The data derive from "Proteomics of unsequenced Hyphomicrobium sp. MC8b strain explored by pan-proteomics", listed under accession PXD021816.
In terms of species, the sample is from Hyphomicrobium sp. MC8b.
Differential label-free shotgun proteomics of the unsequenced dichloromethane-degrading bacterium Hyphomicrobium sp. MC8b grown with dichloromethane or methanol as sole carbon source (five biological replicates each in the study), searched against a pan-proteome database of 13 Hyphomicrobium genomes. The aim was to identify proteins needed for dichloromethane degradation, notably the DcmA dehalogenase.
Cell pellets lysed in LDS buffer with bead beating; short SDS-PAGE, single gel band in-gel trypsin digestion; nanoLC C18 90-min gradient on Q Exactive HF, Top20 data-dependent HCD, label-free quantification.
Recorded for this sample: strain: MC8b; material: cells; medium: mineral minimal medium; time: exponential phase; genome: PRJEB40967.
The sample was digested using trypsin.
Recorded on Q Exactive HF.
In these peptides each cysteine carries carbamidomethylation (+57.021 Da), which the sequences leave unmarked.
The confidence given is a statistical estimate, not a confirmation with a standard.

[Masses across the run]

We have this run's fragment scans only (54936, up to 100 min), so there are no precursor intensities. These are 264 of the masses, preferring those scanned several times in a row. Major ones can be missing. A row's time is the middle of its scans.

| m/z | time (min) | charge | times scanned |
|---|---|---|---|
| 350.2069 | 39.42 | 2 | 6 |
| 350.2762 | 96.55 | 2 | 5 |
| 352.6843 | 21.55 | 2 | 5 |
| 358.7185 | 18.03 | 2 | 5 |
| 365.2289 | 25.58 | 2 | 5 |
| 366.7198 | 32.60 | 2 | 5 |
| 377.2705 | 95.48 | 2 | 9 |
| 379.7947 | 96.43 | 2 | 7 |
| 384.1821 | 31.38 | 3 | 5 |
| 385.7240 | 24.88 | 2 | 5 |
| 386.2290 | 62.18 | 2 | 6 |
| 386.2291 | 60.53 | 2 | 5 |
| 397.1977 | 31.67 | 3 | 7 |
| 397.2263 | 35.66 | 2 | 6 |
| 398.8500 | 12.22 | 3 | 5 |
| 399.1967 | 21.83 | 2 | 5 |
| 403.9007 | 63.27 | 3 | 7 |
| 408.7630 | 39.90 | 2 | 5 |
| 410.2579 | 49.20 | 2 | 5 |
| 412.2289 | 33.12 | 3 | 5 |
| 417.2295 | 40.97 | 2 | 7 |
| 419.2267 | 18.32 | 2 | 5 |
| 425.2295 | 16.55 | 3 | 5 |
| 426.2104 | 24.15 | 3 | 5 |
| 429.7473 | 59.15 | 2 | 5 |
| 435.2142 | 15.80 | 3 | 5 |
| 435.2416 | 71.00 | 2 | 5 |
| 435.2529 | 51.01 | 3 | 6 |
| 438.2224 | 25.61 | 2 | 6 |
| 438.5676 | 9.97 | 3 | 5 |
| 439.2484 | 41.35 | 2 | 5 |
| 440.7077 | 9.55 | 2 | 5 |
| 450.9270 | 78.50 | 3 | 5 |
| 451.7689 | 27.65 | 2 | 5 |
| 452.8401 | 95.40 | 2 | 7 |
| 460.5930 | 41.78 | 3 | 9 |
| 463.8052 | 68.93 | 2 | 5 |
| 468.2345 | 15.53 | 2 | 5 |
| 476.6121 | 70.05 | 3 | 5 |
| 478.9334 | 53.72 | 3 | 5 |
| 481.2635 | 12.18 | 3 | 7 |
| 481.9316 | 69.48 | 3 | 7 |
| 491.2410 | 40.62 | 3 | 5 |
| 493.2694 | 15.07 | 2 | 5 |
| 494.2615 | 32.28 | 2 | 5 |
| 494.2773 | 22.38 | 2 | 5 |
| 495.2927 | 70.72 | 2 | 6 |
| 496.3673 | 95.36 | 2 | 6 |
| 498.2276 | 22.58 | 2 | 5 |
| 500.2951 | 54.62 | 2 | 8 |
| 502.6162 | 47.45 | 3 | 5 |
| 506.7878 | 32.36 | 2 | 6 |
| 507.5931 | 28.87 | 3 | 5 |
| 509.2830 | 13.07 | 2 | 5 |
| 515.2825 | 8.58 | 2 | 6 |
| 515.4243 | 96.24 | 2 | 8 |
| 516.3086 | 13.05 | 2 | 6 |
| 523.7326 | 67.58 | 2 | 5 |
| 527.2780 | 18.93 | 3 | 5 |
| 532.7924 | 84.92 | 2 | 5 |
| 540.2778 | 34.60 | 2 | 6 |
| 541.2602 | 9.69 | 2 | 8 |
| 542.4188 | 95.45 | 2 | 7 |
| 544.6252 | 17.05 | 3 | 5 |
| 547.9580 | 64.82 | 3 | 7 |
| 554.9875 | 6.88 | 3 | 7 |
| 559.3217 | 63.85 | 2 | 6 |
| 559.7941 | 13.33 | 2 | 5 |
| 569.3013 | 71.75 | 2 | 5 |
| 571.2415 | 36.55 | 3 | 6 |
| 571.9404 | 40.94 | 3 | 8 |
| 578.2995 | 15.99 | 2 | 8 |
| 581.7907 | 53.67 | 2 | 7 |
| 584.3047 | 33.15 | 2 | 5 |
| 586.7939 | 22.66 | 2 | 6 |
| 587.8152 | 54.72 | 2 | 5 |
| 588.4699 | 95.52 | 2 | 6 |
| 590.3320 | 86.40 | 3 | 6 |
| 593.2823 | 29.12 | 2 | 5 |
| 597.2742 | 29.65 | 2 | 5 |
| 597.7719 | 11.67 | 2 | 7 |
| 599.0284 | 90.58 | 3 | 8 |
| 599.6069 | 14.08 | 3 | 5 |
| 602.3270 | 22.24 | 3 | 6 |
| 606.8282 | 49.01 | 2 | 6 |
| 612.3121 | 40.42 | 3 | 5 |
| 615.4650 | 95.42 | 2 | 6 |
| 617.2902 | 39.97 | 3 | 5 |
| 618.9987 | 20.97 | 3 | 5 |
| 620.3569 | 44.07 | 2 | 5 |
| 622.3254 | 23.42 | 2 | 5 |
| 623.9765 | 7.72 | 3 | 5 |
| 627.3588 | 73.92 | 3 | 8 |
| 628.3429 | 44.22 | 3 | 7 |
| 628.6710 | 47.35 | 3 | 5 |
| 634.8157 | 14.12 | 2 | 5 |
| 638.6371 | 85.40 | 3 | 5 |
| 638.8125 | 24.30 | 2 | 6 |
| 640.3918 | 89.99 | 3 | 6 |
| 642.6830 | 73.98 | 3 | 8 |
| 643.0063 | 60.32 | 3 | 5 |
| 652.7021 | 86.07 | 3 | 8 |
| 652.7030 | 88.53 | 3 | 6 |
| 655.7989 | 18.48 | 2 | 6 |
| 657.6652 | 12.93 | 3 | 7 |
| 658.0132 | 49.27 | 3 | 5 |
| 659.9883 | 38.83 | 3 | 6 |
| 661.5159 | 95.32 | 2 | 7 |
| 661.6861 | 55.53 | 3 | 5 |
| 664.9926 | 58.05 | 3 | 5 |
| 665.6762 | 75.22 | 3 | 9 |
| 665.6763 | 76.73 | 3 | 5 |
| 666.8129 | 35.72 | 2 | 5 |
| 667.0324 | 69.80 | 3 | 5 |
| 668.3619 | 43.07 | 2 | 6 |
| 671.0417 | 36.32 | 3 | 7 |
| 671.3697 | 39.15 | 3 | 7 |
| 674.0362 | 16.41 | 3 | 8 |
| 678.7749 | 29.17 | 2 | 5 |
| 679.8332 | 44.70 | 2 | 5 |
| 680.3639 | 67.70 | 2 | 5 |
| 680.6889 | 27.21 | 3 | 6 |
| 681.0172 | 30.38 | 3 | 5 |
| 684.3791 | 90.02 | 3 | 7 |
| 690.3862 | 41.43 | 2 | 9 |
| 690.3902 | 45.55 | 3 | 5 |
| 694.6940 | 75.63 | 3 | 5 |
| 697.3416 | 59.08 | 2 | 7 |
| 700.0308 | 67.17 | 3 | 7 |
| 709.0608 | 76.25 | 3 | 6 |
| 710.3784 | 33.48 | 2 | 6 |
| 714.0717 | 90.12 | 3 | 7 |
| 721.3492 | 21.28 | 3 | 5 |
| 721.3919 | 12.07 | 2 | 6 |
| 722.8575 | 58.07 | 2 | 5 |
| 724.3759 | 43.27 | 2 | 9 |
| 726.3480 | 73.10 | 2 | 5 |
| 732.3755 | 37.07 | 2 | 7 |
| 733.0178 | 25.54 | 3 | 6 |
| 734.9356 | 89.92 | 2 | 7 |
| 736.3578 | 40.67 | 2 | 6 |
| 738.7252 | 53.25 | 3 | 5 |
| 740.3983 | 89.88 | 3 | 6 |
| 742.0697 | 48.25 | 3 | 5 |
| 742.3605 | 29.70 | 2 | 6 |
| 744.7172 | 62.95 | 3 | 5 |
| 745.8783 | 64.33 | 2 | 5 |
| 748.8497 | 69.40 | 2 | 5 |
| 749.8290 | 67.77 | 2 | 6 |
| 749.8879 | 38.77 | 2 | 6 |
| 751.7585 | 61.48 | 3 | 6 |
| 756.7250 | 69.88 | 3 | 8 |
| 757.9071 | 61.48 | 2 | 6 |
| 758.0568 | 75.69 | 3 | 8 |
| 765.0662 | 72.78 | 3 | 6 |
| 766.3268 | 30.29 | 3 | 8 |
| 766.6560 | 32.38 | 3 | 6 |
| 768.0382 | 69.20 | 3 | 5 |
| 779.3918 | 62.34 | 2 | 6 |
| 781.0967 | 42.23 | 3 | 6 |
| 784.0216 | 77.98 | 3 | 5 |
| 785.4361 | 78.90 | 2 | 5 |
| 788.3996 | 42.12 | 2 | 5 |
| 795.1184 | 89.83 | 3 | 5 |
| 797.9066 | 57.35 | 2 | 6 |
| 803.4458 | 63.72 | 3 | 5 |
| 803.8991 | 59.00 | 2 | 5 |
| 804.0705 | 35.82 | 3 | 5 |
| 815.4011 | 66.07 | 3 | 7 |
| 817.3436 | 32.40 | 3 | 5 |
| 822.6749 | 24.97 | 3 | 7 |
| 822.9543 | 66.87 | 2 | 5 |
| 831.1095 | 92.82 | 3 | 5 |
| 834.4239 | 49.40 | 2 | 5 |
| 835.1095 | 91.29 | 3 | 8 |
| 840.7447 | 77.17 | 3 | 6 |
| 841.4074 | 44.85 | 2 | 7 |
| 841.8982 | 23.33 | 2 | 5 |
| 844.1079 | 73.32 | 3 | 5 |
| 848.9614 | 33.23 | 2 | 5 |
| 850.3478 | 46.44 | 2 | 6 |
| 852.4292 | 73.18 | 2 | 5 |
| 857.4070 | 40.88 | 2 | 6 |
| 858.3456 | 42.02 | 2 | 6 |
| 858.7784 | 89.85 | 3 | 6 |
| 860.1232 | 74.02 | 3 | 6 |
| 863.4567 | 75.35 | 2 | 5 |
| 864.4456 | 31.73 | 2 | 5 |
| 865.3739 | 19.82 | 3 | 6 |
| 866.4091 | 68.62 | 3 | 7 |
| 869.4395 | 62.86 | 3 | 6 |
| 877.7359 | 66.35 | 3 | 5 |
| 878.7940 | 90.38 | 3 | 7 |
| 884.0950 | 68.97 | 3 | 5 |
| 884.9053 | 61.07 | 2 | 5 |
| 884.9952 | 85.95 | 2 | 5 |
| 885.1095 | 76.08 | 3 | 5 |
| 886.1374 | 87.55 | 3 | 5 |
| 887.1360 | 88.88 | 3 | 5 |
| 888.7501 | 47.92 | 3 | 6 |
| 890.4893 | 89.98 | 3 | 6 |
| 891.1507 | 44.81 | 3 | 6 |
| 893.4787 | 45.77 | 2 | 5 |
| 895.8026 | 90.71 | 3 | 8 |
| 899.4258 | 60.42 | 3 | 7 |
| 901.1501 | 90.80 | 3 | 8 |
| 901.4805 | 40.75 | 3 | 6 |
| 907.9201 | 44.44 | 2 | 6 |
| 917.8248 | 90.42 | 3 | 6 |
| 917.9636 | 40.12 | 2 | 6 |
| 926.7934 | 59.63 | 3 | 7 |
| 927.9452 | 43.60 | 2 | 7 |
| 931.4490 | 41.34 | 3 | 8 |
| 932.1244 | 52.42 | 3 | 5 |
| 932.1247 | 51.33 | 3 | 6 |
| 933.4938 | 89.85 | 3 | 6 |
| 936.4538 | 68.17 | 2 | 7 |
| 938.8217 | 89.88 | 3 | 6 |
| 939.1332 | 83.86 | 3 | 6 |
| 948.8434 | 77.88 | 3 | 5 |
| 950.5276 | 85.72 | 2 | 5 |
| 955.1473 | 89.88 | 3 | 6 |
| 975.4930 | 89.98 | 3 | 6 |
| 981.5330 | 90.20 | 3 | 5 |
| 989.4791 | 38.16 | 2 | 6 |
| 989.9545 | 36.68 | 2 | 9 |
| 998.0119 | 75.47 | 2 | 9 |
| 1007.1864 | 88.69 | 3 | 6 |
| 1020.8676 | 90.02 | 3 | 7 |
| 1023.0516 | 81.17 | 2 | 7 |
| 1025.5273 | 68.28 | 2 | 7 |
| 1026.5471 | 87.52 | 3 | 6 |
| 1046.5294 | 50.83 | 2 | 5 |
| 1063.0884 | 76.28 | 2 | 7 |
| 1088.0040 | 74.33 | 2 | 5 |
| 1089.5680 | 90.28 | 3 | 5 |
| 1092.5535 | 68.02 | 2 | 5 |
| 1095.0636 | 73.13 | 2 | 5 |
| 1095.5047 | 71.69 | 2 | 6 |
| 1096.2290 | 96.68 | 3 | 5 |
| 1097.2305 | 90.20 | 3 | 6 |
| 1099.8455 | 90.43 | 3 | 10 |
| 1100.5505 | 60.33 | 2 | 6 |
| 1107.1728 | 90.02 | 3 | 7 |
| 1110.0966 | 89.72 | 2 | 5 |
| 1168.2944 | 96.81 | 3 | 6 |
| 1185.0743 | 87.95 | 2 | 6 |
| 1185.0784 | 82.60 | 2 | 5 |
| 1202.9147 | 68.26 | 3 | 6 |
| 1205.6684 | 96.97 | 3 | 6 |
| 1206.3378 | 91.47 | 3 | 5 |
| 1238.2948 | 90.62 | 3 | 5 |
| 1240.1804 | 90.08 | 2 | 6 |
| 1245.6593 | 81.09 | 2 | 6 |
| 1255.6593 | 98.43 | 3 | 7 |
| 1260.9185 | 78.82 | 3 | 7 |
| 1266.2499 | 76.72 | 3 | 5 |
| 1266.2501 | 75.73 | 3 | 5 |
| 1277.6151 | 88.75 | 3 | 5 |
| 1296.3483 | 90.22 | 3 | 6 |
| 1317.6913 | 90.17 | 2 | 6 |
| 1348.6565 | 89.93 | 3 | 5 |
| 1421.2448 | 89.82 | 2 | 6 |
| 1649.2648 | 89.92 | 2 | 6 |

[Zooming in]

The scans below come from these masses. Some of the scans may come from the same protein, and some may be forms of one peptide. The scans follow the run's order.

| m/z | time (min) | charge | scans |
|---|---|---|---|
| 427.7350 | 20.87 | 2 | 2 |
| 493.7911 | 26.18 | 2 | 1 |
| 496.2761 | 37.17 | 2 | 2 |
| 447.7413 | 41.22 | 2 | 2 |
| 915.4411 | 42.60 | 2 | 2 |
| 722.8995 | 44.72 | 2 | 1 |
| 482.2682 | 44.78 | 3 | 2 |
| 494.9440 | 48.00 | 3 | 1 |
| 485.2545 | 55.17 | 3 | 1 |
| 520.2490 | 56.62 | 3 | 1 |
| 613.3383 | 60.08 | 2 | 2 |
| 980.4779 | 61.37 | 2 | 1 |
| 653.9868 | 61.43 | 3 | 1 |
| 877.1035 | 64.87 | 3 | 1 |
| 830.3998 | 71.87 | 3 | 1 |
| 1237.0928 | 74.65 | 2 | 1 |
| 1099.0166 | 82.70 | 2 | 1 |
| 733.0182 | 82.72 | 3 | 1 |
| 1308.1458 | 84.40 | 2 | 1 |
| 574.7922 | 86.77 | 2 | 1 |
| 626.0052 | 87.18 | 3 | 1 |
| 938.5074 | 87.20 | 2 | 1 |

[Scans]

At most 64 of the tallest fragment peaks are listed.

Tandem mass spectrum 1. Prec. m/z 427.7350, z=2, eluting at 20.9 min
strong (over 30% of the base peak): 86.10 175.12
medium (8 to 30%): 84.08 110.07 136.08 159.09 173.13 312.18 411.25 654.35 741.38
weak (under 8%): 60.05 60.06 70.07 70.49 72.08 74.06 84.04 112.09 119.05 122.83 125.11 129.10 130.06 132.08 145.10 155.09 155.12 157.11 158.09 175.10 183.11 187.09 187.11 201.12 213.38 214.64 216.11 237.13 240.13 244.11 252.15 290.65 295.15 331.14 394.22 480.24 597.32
Peak identities:
y1: 175.12
y2: 312.18
y3: 411.25
y4: 597.32
y5: 654.35
y6: 741.38
b2: 201.12
y1-H2O: 157.11
y1-NH3: 158.09
y2-NH3: 295.15
y3-NH3: 394.22
y4-NH3++: 290.65
b2-H2O: 183.11
b3-H2O: 240.13
a2: 173.13
internal GW-CO: 216.11
internal VH: 237.13
internal GW: 244.11
internal SGW: 331.14
imm. S: 60.05
imm. V: 72.08
imm. L/I: 86.10
imm. H: 110.07
imm. R-NH3: 112.09
imm. W: 159.09
Proposed sequence: LSGWVHR (prob. 99%)
Source protein: Aspartate--tRNA(Asp/Asn) ligase (aspS, A0A1I7NQC1, Hyphomicrobium facile)

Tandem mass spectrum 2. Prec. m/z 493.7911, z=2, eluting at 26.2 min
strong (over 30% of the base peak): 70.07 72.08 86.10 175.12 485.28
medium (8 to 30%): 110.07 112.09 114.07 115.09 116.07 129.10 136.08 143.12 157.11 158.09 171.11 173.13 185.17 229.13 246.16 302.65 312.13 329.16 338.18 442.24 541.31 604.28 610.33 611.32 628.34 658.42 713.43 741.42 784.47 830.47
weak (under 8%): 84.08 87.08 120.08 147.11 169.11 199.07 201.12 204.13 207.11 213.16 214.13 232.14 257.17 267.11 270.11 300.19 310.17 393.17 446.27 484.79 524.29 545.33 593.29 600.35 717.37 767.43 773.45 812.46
Peak identities:
y1: 175.12
y4: 545.33
y5: 658.42
y6: 773.45
y7: 830.47
b2: 214.13
b3: 329.16
b4: 442.24
b7: 812.46
y1-H2O: 157.11
y1-NH3: 158.09
b3-NH3: 312.13
a7: 784.47
prec-H2O++: 484.79
prec-NH3++: 485.28
imm. K-NH3: 84.08
imm. L/I: 86.10
imm. R-NH3: 112.09
Proposed sequence: RGDLLEKR (prob. 99%)

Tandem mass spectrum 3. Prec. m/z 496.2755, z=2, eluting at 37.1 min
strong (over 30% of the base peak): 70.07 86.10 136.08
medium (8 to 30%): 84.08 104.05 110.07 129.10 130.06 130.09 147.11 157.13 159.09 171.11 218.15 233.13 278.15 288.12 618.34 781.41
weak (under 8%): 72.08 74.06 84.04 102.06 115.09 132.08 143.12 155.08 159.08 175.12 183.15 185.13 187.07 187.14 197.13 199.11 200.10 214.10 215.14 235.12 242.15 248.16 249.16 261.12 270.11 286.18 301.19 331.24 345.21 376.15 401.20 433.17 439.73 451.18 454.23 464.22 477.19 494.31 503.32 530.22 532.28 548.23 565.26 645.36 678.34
Peak identities:
y1: 147.11
y2: 218.15
y3: 331.24
y5: 503.32
y6: 618.34
y7: 781.41
y8++: 439.73
y1-H2O: 129.10
y1-NH3: 130.09
a2: 183.15
internal AI-CO: 157.13
internal AI: 185.13
internal PY-CO: 233.13
internal PY: 261.12
internal DTA-H2O: 270.11
internal TAI: 286.18
internal DTA: 288.12
internal PYD: 376.15
internal DTAI: 401.20
internal YDTA: 451.18
internal PYDT: 477.19
internal PYDTA: 548.23
imm. P: 70.07
imm. T: 74.06
imm. K-NH3: 84.08
imm. L/I: 86.10
imm. Y: 136.08
Proposed sequence: IPYDTAIAK (prob. 99%)
Source protein: Aspartate--tRNA(Asp/Asn) ligase (aspS, A0A1I7NQC1, Hyphomicrobium facile)

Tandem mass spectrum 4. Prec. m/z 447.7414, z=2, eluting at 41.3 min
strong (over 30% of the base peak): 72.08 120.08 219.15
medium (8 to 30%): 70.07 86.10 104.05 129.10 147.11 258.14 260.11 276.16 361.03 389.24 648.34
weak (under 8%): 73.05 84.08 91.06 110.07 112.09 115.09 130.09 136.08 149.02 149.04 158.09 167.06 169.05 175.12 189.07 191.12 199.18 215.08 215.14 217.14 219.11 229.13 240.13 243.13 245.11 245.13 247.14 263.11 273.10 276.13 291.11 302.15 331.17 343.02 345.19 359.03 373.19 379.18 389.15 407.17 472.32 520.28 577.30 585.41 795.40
Peak identities:
y1: 147.11
y2: 276.16
y3: 389.24
y4: 520.28
y5: 577.30
y6: 648.34
y7: 795.40
b2: 247.14
y1-H2O: 129.10
y1-NH3: 130.09
y2-H2O: 258.14
b2-H2O: 229.13
a2: 219.15
internal GM: 189.07
internal FA-CO: 191.12
internal IE-CO: 215.14
internal MI-CO: 217.14
internal FA: 219.11
internal IE: 243.13
internal MI: 245.13
internal AGM: 260.11
internal GMI: 302.15
internal AGMI: 373.19
internal FAGM: 407.17
imm. V: 72.08
imm. K-NH3: 84.08
imm. L/I: 86.10
imm. M: 104.05
imm. F: 120.08
Proposed sequence: VFAGMIEK (prob. 99%)
Source protein: Aspartate--tRNA(Asp/Asn) ligase (aspS, A0A1I7NQC1, Hyphomicrobium facile)

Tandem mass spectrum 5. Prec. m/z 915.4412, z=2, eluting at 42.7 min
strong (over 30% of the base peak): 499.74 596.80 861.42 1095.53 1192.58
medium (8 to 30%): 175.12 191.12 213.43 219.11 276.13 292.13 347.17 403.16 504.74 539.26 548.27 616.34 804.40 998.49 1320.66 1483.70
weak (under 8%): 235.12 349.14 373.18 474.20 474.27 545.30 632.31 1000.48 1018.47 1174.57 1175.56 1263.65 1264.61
Peak identities:
y1: 175.12
y4: 474.27
y5: 545.30
y6: 616.34
y8: 804.40
y9: 861.42
y10: 998.49
y10++: 499.74
y11: 1095.53
y11++: 548.27
y12: 1192.58
y12++: 596.80
y13++: 632.31
y14: 1320.66
y15: 1483.70
b2: 219.11
b3: 347.17
y11-H2O++: 539.26
y12-H2O: 1174.57
y12-NH3: 1175.56
b10-H2O++: 504.74
a2: 191.12
internal PH: 235.12
internal FQ: 276.13
internal QY: 292.13
Proposed sequence: AFQYGAPPHGGMAAGIER (prob. 99%)
Source protein: Aspartate--tRNA(Asp/Asn) ligase (aspS, A0A1I7NQC1, Hyphomicrobium facile)

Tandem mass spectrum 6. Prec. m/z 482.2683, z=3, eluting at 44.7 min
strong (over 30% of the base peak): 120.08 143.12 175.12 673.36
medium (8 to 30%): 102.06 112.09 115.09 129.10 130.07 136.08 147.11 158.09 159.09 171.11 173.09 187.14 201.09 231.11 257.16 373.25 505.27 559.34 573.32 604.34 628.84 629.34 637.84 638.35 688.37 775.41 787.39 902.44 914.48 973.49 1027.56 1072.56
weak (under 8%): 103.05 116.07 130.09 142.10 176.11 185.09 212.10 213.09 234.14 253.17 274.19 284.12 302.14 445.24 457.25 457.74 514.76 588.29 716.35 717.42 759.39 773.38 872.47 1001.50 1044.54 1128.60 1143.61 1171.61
Peak identities:
y1: 175.12
y2: 274.19
y3: 373.25
y4: 559.34
y5: 688.37
y6: 775.41
y9++: 573.32
y10++: 637.84
y11++: 673.36
b2: 171.11
b10: 1171.61
y1-NH3: 158.09
y2-NH3: 257.16
y7-NH3: 914.48
y7-H2O++: 457.25
y7-NH3++: 457.74
y8-NH3: 1027.56
y9-NH3: 1128.60
y10-H2O++: 628.84
y10-NH3++: 629.34
a2: 143.12
a10: 1143.61
internal AE-CO: 173.09
internal AE: 201.09
internal AET-H2O: 284.12
internal AET: 302.14
imm. E: 102.06
imm. R-NH3: 112.09
imm. W: 159.09
y10++ iso1: 638.35
Proposed sequence: VAETLRSEWVVR (prob. 99%)
Source protein: Aspartate--tRNA(Asp/Asn) ligase (aspS, A0A1I7NQC1, Hyphomicrobium facile)

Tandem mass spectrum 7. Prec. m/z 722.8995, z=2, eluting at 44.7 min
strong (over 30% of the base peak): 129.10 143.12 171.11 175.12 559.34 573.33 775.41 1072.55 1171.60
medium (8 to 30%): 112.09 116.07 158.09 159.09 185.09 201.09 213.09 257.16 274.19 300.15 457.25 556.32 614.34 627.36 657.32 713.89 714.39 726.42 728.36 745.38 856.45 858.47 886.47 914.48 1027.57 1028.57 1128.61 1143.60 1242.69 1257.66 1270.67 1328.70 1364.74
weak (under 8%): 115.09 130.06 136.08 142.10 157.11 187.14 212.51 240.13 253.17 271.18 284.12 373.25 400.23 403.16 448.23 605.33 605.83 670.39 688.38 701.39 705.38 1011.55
The same neutral mass as scan 6, at another charge and at about the same time. The peaks in common include that scan's b10, y1, y2, y3, y4, y5, y6 and y9++.
Peak identities:
y1: 175.12
y2: 274.19
y3: 373.25
y4: 559.34
y5: 688.38
y6: 775.41
y9++: 573.33
b2: 171.11
b3: 300.15
b6: 670.39
b8: 886.47
b9: 1072.55
b10: 1171.60
b11: 1270.67
y1-H2O: 157.11
y1-NH3: 158.09
y2-NH3: 257.16
y7-NH3: 914.48
y7-H2O++: 457.25
y8-NH3: 1027.57
y9-NH3: 1128.61
y10-NH3: 1257.66
y11-NH3: 1328.70
a2: 143.12
a8: 858.47
a11: 1242.69
prec-H2O++: 713.89
prec-NH3++: 714.39
internal AE: 201.09
internal SEW: 403.16
imm. R-NH3: 112.09
imm. W: 159.09
y8-NH3 iso1: 1028.57
Proposed sequence: VAETLRSEWVVR (prob. 99%)
Source protein: Aspartate--tRNA(Asp/Asn) ligase (aspS, A0A1I7NQC1, Hyphomicrobium facile)

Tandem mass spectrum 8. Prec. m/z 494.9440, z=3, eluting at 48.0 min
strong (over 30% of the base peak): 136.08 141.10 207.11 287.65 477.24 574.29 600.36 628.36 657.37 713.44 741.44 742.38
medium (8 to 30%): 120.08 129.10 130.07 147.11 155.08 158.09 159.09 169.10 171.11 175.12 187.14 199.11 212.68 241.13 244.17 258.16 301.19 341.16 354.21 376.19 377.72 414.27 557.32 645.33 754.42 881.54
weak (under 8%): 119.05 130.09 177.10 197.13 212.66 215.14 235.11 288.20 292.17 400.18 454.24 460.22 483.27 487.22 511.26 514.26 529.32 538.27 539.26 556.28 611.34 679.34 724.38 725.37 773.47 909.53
Peak identities:
y1: 175.12
y4: 376.19
y5: 477.24
y6: 574.29
y6++: 287.65
y7: 645.33
y8: 742.38
b4: 557.32
b5: 628.36
b6: 741.44
b8: 909.53
b12++: 611.34
y1-NH3: 158.09
y8-H2O: 724.38
b2-NH3++: 120.08
a4: 529.32
a5: 600.36
a6: 713.44
a8: 881.54
internal PA-CO: 141.10
internal PA: 169.10
internal PT-CO: 171.11
internal PT: 199.11
internal PTGGS: 400.18
imm. W: 159.09
Proposed sequence: VRVW(+15.99)AIPAPTGGSR (prob. 60%); anything else (prob. 40%)
Source protein: a variant or close relative of Aspartate--tRNA(Asp/Asn) ligase (aspS, A0A1I7NQC1, Hyphomicrobium facile), if the peptide is right

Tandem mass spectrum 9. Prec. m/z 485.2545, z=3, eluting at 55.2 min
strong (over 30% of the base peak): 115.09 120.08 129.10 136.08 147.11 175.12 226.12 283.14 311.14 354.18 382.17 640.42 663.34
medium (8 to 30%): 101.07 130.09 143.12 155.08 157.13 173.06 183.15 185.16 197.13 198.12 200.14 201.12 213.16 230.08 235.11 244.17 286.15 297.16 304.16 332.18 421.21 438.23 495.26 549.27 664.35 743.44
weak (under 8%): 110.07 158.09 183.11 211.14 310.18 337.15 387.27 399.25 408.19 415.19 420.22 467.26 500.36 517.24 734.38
Peak identities:
y1: 147.11
y2: 310.18
y3: 438.23
y5: 663.34
y5++: 332.18
y6: 734.38
b2: 311.14
b3: 382.17
b4: 495.26
y1-H2O: 129.10
y1-NH3: 130.09
y3-H2O: 420.22
y3-NH3: 421.21
y4-NH3: 549.27
a2: 283.14
a3: 354.18
a4: 467.26
internal LP-CO: 183.15
internal PQ-CO: 198.12
internal LP: 211.14
internal PQ: 226.12
internal YA: 235.11
internal PQA: 297.16
internal PQQY: 517.24
imm. Q: 101.07
imm. F: 120.08
imm. Y: 136.08
Proposed sequence: FYALPQAPQQYK (prob. 99%)
Source protein: Aspartate--tRNA(Asp/Asn) ligase (aspS, A0A1I7NQC1, Hyphomicrobium facile)

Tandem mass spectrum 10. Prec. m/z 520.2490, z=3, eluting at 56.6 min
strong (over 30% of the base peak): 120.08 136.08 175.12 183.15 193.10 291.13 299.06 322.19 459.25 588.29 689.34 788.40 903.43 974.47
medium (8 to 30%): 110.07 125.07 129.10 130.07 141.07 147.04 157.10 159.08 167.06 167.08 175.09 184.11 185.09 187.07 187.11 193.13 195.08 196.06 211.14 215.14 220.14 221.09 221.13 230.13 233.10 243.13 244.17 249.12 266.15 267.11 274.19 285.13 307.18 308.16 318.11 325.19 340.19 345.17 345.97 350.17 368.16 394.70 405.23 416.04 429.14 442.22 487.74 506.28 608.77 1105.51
Peak identities:
y1: 175.12
y2: 322.19
y3: 459.25
y3++: 230.13
y4: 588.29
y5: 689.34
y5++: 345.17
y6: 788.40
y6++: 394.70
y7: 903.43
y8: 974.47
y8++: 487.74
y9: 1105.51
b3: 325.19
y3-NH3: 442.22
y10-H2O++: 608.77
b2-NH3: 195.08
b3-H2O: 307.18
b3-NH3: 308.16
a2: 184.11
internal AD-CO: 159.08
internal PI-CO: 183.15
internal AD: 187.07
internal PI: 211.14
internal IE-CO: 215.14
internal IE: 243.13
internal EH: 267.11
internal HF: 285.13
internal MAD: 318.11
internal PIE: 340.19
internal TEH: 368.16
imm. H: 110.07
imm. F: 120.08
Proposed sequence: NPIEMADVTEHFR (prob. 99%)
Source protein: Aspartate--tRNA(Asp/Asn) ligase (aspS, A0A1I7NQC1, Hyphomicrobium facile)

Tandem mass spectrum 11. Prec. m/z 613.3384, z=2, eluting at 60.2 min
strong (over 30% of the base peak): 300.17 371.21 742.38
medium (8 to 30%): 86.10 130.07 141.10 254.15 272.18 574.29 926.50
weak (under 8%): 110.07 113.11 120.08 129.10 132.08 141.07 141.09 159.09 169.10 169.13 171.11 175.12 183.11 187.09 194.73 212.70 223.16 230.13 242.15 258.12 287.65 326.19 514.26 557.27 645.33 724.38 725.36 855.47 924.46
Peak identities:
y1: 175.12
y6: 574.29
y6++: 287.65
y7: 645.33
y8: 742.38
y9: 855.47
y10: 926.50
b2: 300.17
b3: 371.21
y6-NH3: 557.27
y8-H2O: 724.38
y8-NH3: 725.36
a2: 272.18
internal PA-CO: 141.10
internal PA: 169.10
internal WA-CO: 230.13
internal WA: 258.12
imm. L/I: 86.10
imm. W: 159.09
Proposed sequence: IWAIPAPTGGSR (prob. 99%)
Source protein: Aspartate--tRNA(Asp/Asn) ligase (aspS, A0A1I7NQC1, Hyphomicrobium facile)

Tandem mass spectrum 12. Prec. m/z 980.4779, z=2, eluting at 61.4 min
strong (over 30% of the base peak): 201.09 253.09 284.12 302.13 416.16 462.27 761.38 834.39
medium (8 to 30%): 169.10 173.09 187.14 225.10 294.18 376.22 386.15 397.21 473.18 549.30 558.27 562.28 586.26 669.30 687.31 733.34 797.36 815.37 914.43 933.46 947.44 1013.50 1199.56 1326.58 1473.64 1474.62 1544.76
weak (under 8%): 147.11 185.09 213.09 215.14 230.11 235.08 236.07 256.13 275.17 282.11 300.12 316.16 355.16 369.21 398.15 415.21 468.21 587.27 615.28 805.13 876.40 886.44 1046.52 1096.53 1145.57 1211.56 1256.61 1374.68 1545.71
Peak identities:
y1: 147.11
y2: 294.18
y4: 462.27
y5: 549.30
y7: 761.38
y8: 876.40
y9: 947.44
y10: 1046.52
y11: 1145.57
y13: 1374.68
b2: 253.09
b3: 416.16
b4: 473.18
b5: 586.26
b6: 687.31
b7: 815.37
b8: 914.43
b9: 1013.50
b11: 1199.56
y12-NH3: 1256.61
b2-H2O: 235.08
b3-H2O: 398.15
b6-H2O: 669.30
b7-H2O: 797.36
a2: 225.10
a5: 558.27
a8: 886.44
internal PA: 169.10
internal SP: 185.09
internal LT-CO: 187.14
internal DP: 213.09
internal LT: 215.14
internal TQ: 230.11
internal SPA: 256.13
internal PDS-H2O: 282.11
internal ADP: 284.12
internal PDS: 300.12
internal PAF: 316.16
internal PDSPA: 468.21
Proposed sequence: DHYGLTQVVADPDSPAFK (prob. 99%)
Source protein: Aspartate--tRNA(Asp/Asn) ligase (aspS, A0A1I7NQC1, Hyphomicrobium facile)

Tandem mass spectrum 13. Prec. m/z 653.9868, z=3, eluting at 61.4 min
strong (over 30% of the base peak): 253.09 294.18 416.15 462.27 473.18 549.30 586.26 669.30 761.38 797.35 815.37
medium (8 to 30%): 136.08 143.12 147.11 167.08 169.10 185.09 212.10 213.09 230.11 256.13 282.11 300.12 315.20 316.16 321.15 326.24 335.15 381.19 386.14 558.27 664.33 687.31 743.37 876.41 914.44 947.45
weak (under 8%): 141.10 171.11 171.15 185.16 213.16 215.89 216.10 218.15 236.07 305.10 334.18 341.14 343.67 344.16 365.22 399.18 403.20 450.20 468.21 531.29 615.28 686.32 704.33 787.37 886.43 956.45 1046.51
The same neutral mass as scan 12, in a different charge state and at about the same time. The peaks in common include scan 12's y1, y2, y4, y5, y7, y8, y9 and y10.
Peak identities:
y1: 147.11
y2: 294.18
y3: 365.22
y4: 462.27
y5: 549.30
y6: 664.33
y7: 761.38
y7++: 381.19
y8: 876.41
y9: 947.45
y10: 1046.51
b2: 253.09
b3: 416.15
b4: 473.18
b5: 586.26
b6: 687.31
b6++: 344.16
b7: 815.37
b8: 914.44
y5-H2O: 531.29
y7-H2O: 743.37
b6-H2O: 669.30
b6-H2O++: 335.15
b7-H2O: 797.35
b7-H2O++: 399.18
a5: 558.27
a7: 787.37
internal PA-CO: 141.10
internal GL-CO: 143.12
internal SP-H2O: 167.08
internal PA: 169.10
internal GL: 171.11
internal SP: 185.09
internal TQ-H2O: 212.10
internal DP: 213.09
internal TQ: 230.11
internal SPA: 256.13
internal PDS-H2O: 282.11
internal PDS: 300.12
internal PAF: 316.16
internal YGL: 334.18
internal SPAF: 403.20
internal PDSPA: 468.21
internal PDSPAF: 615.28
imm. Y: 136.08
Proposed sequence: DHYGLTQVVADPDSPAFK (prob. 99%)
Source protein: Aspartate--tRNA(Asp/Asn) ligase (aspS, A0A1I7NQC1, Hyphomicrobium facile)

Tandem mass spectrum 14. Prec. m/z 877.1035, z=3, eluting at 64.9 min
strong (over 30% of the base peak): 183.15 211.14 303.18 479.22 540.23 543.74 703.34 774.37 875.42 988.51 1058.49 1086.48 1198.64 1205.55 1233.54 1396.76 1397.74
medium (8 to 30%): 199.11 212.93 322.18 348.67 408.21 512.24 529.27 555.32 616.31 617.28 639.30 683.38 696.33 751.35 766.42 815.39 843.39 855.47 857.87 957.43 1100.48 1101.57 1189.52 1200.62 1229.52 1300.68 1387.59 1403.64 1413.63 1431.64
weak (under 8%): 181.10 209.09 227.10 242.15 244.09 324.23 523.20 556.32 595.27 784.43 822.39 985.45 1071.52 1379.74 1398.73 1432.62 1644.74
Peak identities: no ion series assigned
Proposed sequence: unidentified

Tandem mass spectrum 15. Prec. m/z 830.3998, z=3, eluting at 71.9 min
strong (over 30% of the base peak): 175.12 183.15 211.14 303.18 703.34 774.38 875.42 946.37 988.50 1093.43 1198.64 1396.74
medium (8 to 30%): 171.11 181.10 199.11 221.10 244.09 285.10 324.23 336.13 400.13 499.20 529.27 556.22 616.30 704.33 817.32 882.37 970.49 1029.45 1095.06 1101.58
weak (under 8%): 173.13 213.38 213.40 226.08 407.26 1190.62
Peak identities: no ion series assigned
Proposed sequence: none found

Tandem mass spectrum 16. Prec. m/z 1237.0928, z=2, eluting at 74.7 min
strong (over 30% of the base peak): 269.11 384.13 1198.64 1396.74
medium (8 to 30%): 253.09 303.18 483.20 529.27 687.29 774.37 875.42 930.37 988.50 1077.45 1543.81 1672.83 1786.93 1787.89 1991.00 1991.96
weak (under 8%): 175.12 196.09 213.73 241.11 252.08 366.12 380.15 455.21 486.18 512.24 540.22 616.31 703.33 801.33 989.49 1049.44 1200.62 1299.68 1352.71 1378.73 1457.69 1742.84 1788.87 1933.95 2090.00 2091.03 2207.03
Peak identities: no ion series assigned
Proposed sequence: not identified

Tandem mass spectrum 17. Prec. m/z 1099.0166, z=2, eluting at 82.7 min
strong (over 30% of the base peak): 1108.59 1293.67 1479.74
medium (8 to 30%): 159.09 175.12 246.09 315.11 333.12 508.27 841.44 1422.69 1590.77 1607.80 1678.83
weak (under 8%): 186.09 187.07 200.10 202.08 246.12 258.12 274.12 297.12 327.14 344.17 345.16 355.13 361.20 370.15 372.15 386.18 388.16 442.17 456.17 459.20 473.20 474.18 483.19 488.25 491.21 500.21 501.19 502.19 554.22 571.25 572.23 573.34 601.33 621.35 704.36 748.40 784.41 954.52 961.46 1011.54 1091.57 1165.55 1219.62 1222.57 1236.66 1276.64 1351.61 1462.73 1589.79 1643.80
Peak identities:
y1: 175.12
y2: 361.20
y3: 508.27
y4: 621.35
y5: 784.41
y6: 841.44
y7: 954.52
y8: 1011.54
y9: 1108.59
y10: 1236.66
y11: 1293.67
y13: 1479.74
y14: 1607.80
y15: 1678.83
b2: 246.09
b3: 333.12
y2-NH3: 344.17
y9-NH3: 1091.57
y10-NH3: 1219.62
y11-NH3: 1276.64
y14-H2O: 1589.79
y14-NH3: 1590.77
b3-H2O: 315.11
b4-H2O: 501.19
b5-H2O: 572.23
internal QG: 186.09
internal GE: 187.07
internal AQ: 200.10
internal NS: 202.08
internal SW-CO: 246.12
internal WA: 258.12
internal SW: 274.12
internal SWA-H2O: 327.14
internal SWA: 345.16
internal NSW-H2O: 370.15
internal QGEG: 372.15
internal NSW: 388.16
internal NSWA: 459.20
internal PGLGY: 488.25
internal PGLGYI: 601.33
imm. W: 159.09
Proposed sequence: MNSWAQGEGQPGLGYIFWR (prob. 99%)
Source protein: a variant or close relative of Aspartate--tRNA(Asp/Asn) ligase (aspS, A0A1I7NQC1, Hyphomicrobium facile)

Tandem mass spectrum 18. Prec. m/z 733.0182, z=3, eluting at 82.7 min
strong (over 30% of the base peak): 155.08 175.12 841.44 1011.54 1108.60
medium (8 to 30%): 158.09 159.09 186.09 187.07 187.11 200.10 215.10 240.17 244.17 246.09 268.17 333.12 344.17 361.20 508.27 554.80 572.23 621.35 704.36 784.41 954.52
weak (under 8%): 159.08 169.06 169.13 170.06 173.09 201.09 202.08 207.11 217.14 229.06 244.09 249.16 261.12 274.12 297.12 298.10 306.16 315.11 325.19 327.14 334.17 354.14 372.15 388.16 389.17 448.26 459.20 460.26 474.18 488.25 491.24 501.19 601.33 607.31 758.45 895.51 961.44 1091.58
Same neutral mass as scan 17, at another charge and at about the same time. Shared peaks include that scan's y2, y3, y4, y5, y6, y7, y8 and y9.
Peak identities:
y1: 175.12
y2: 361.20
y3: 508.27
y4: 621.35
y5: 784.41
y6: 841.44
y7: 954.52
y8: 1011.54
y9: 1108.60
y9++: 554.80
b2: 246.09
b3: 333.12
y1-NH3: 158.09
y2-NH3: 344.17
y3-NH3: 491.24
y9-NH3: 1091.58
b2-NH3: 229.06
b3-H2O: 315.11
b4-H2O: 501.19
b5-H2O: 572.23
internal PG: 155.08
internal GE-CO: 159.08
internal GE-H2O: 169.06
internal QG: 186.09
internal GE: 187.07
internal AQ: 200.10
internal NS: 202.08
internal GEG: 244.09
internal PGL: 268.17
internal PGLG: 325.19
internal LGY: 334.17
internal QGEG: 372.15
internal NSW: 388.16
internal NSWA: 459.20
internal PGLGY: 488.25
imm. W: 159.09
Proposed sequence: MNSWAQGEGQPGLGYIFWR (prob. 99%)
Source protein: a variant or close relative of Aspartate--tRNA(Asp/Asn) ligase (aspS, A0A1I7NQC1, Hyphomicrobium facile)

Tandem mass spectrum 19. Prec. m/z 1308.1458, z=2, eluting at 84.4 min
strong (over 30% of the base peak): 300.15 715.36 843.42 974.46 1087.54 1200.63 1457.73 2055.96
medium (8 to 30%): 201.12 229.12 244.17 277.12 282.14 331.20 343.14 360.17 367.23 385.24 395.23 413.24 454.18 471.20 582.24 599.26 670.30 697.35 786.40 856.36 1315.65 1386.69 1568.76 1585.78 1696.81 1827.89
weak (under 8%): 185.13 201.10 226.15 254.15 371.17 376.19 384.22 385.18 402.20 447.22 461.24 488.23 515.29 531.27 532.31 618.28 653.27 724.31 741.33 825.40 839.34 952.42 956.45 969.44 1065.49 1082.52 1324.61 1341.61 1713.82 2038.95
Peak identities:
y2: 244.17
y5: 515.29
y7: 715.36
y8: 786.40
y9: 843.42
y10: 974.46
y11: 1087.54
y12: 1200.63
y13: 1315.65
y14: 1386.69
y15: 1457.73
y16: 1585.78
y18: 1827.89
b2: 229.12
b3: 300.15
b4: 413.24
y2-H2O: 226.15
y7-H2O: 697.35
y9-H2O: 825.40
y10-H2O: 956.45
y16-NH3: 1568.76
y17-NH3: 1696.81
y20-NH3: 2038.95
b3-H2O: 282.14
b4-H2O: 395.23
a2: 201.12
a4: 385.24
internal AL: 185.13
internal PMN: 343.14
internal NQQ: 371.17
internal PMNQ: 471.20
internal PMNQQ: 599.26
internal PMNQQA: 670.30
Proposed sequence: EVALFPMNQQAADLLMGAP(+15.99)SEAAPK (prob. 85%); EVALFPMNQQAADLLMGAPSEAAP(+15.99)K (prob. 10%)
Positional isomers that this scan does not fully resolve.
Source protein: Aspartate--tRNA(Asp/Asn) ligase (aspS, A0A1I7NQC1, Hyphomicrobium facile)

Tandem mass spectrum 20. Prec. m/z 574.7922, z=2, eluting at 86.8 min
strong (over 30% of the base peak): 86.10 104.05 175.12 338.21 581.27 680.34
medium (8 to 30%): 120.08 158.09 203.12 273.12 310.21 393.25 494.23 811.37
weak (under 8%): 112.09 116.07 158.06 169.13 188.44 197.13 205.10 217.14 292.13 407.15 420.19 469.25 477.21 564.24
Peak identities:
y1: 175.12
y4: 494.23
y5: 581.27
y6: 680.34
y7: 811.37
b3: 338.21
b4: 469.25
y1-NH3: 158.09
y2-NH3: 273.12
y3-NH3: 420.19
y4-NH3: 477.21
y5-NH3: 564.24
a2: 197.13
a3: 310.21
internal GF: 205.10
internal SGF: 292.13
internal SGFD: 407.15
imm. L/I: 86.10
imm. M: 104.05
imm. R-NH3: 112.09
imm. F: 120.08
Proposed sequence: (-17.03)-QLLMVSGFDR (prob. 99%)
Source protein: Aspartate--tRNA(Asp/Asn) ligase (aspS, A0A1I7NQC1, Hyphomicrobium facile)

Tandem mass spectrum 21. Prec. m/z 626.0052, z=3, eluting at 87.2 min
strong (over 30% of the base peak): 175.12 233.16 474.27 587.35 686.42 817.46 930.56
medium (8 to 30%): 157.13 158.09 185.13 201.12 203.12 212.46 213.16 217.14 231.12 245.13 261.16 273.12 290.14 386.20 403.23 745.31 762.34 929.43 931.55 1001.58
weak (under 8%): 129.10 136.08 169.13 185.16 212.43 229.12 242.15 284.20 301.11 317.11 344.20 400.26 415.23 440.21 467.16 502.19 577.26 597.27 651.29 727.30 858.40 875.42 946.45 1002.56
Peak identities:
y1: 175.12
y2: 290.14
y3: 403.23
y4: 474.27
y5: 587.35
y6: 686.42
y7: 817.46
y8: 930.56
y9: 1001.58
b2: 261.16
b5: 577.26
b7: 762.34
b8: 875.42
b9: 946.45
y1-NH3: 158.09
y2-NH3: 273.12
y3-NH3: 386.20
b7-NH3: 745.31
b8-NH3: 858.40
b9-NH3: 929.43
a2: 233.16
internal LA-CO: 157.13
internal LA: 185.13
internal VL-CO: 185.16
internal LS: 201.12
internal MV-CO: 203.12
internal VL: 213.16
internal LM-CO: 217.14
internal LD: 229.12
internal MV: 231.12
internal QL: 242.15
internal LM: 245.13
internal VLA: 284.20
internal DGQ: 301.11
internal SND: 317.11
internal LMV: 344.20
internal ALMV: 415.23
Proposed sequence: FLSNDGQLALMVLALDR (prob. 99%)

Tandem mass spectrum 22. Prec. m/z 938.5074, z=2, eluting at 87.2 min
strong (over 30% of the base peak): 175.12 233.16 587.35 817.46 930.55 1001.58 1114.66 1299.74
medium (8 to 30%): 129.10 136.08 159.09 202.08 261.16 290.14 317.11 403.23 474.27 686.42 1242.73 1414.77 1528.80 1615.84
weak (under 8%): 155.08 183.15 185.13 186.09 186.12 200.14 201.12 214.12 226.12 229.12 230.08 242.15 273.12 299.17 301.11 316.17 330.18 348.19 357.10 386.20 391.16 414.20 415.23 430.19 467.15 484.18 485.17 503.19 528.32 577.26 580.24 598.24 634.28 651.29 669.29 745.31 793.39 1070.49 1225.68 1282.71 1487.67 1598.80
The same neutral mass as scan 21, in a different charge state and at about the same time. The peaks in common include scan 21's y2, y3, y4, y5, y6, y7, y8 and y9.
Peak identities:
y1: 175.12
y2: 290.14
y3: 403.23
y4: 474.27
y5: 587.35
y6: 686.42
y7: 817.46
y8: 930.55
y9: 1001.58
y10: 1114.66
y11: 1242.73
y12: 1299.74
y13: 1414.77
y14: 1528.80
y15: 1615.84
b2: 261.16
b3: 348.19
b5: 577.26
b6: 634.28
y2-NH3: 273.12
y3-NH3: 386.20
y12-NH3: 1282.71
b3-H2O: 330.18
b7-NH3: 745.31
a2: 233.16
internal LA: 185.13
internal GQ: 186.09
internal LS: 201.12
internal SN: 202.08
internal LD: 229.12
internal ND: 230.08
internal QL: 242.15
internal GQL: 299.17
internal DGQ: 301.11
internal ALM: 316.17
internal SND: 317.11
internal DGQL: 414.20
internal LSND: 430.19
Proposed sequence: FLSNDGQLALMVLALDR (prob. 99%)

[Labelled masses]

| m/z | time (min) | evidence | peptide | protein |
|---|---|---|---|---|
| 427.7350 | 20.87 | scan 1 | LSGWVHR | aspS |
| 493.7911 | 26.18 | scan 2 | RGDLLEKR | - |
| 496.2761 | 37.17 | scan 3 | IPYDTAIAK | aspS |
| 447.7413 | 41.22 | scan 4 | VFAGMIEK | aspS |
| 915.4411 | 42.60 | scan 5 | AFQYGAPPHGGMAAGIER | aspS |
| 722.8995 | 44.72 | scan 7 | VAETLRSEWVVR | aspS |
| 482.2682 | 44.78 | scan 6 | VAETLRSEWVVR | aspS |
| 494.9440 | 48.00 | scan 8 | VRVW(+15.99)AIPAPTGGSR (uncertain) | a variant or close relative of aspS, if the peptide is right |
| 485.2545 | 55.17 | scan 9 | FYALPQAPQQYK | aspS |
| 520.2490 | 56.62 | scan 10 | NPIEMADVTEHFR | aspS |
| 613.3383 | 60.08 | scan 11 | IWAIPAPTGGSR | aspS |
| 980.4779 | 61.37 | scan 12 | DHYGLTQVVADPDSPAFK | aspS |
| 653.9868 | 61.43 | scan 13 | DHYGLTQVVADPDSPAFK | aspS |
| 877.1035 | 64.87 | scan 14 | unknown | - |
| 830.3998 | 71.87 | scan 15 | unknown | - |
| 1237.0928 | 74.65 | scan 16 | unknown | - |
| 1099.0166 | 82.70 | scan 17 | MNSWAQGEGQPGLGYIFWR | a variant or close relative of aspS |
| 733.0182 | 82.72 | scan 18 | MNSWAQGEGQPGLGYIFWR | a variant or close relative of aspS |
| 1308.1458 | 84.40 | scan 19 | EVALFPMNQQAADLLMGAP(+15.99)SEAAPK (site uncertain) | aspS |
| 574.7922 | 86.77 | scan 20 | (-17.03)-QLLMVSGFDR | aspS |
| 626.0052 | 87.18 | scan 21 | FLSNDGQLALMVLALDR | - |
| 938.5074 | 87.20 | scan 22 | FLSNDGQLALMVLALDR | - |

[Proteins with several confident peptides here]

- Scans 1, 3, 4, 5, 6, 7, 9, 10, 11, 12, 13, 17, 18, 19 and 20: 12 peptides of Aspartate--tRNA(Asp/Asn) ligase (aspS, A0A1I7NQC1, Hyphomicrobium facile) or of its close relatives. Scan 8 may belong here too.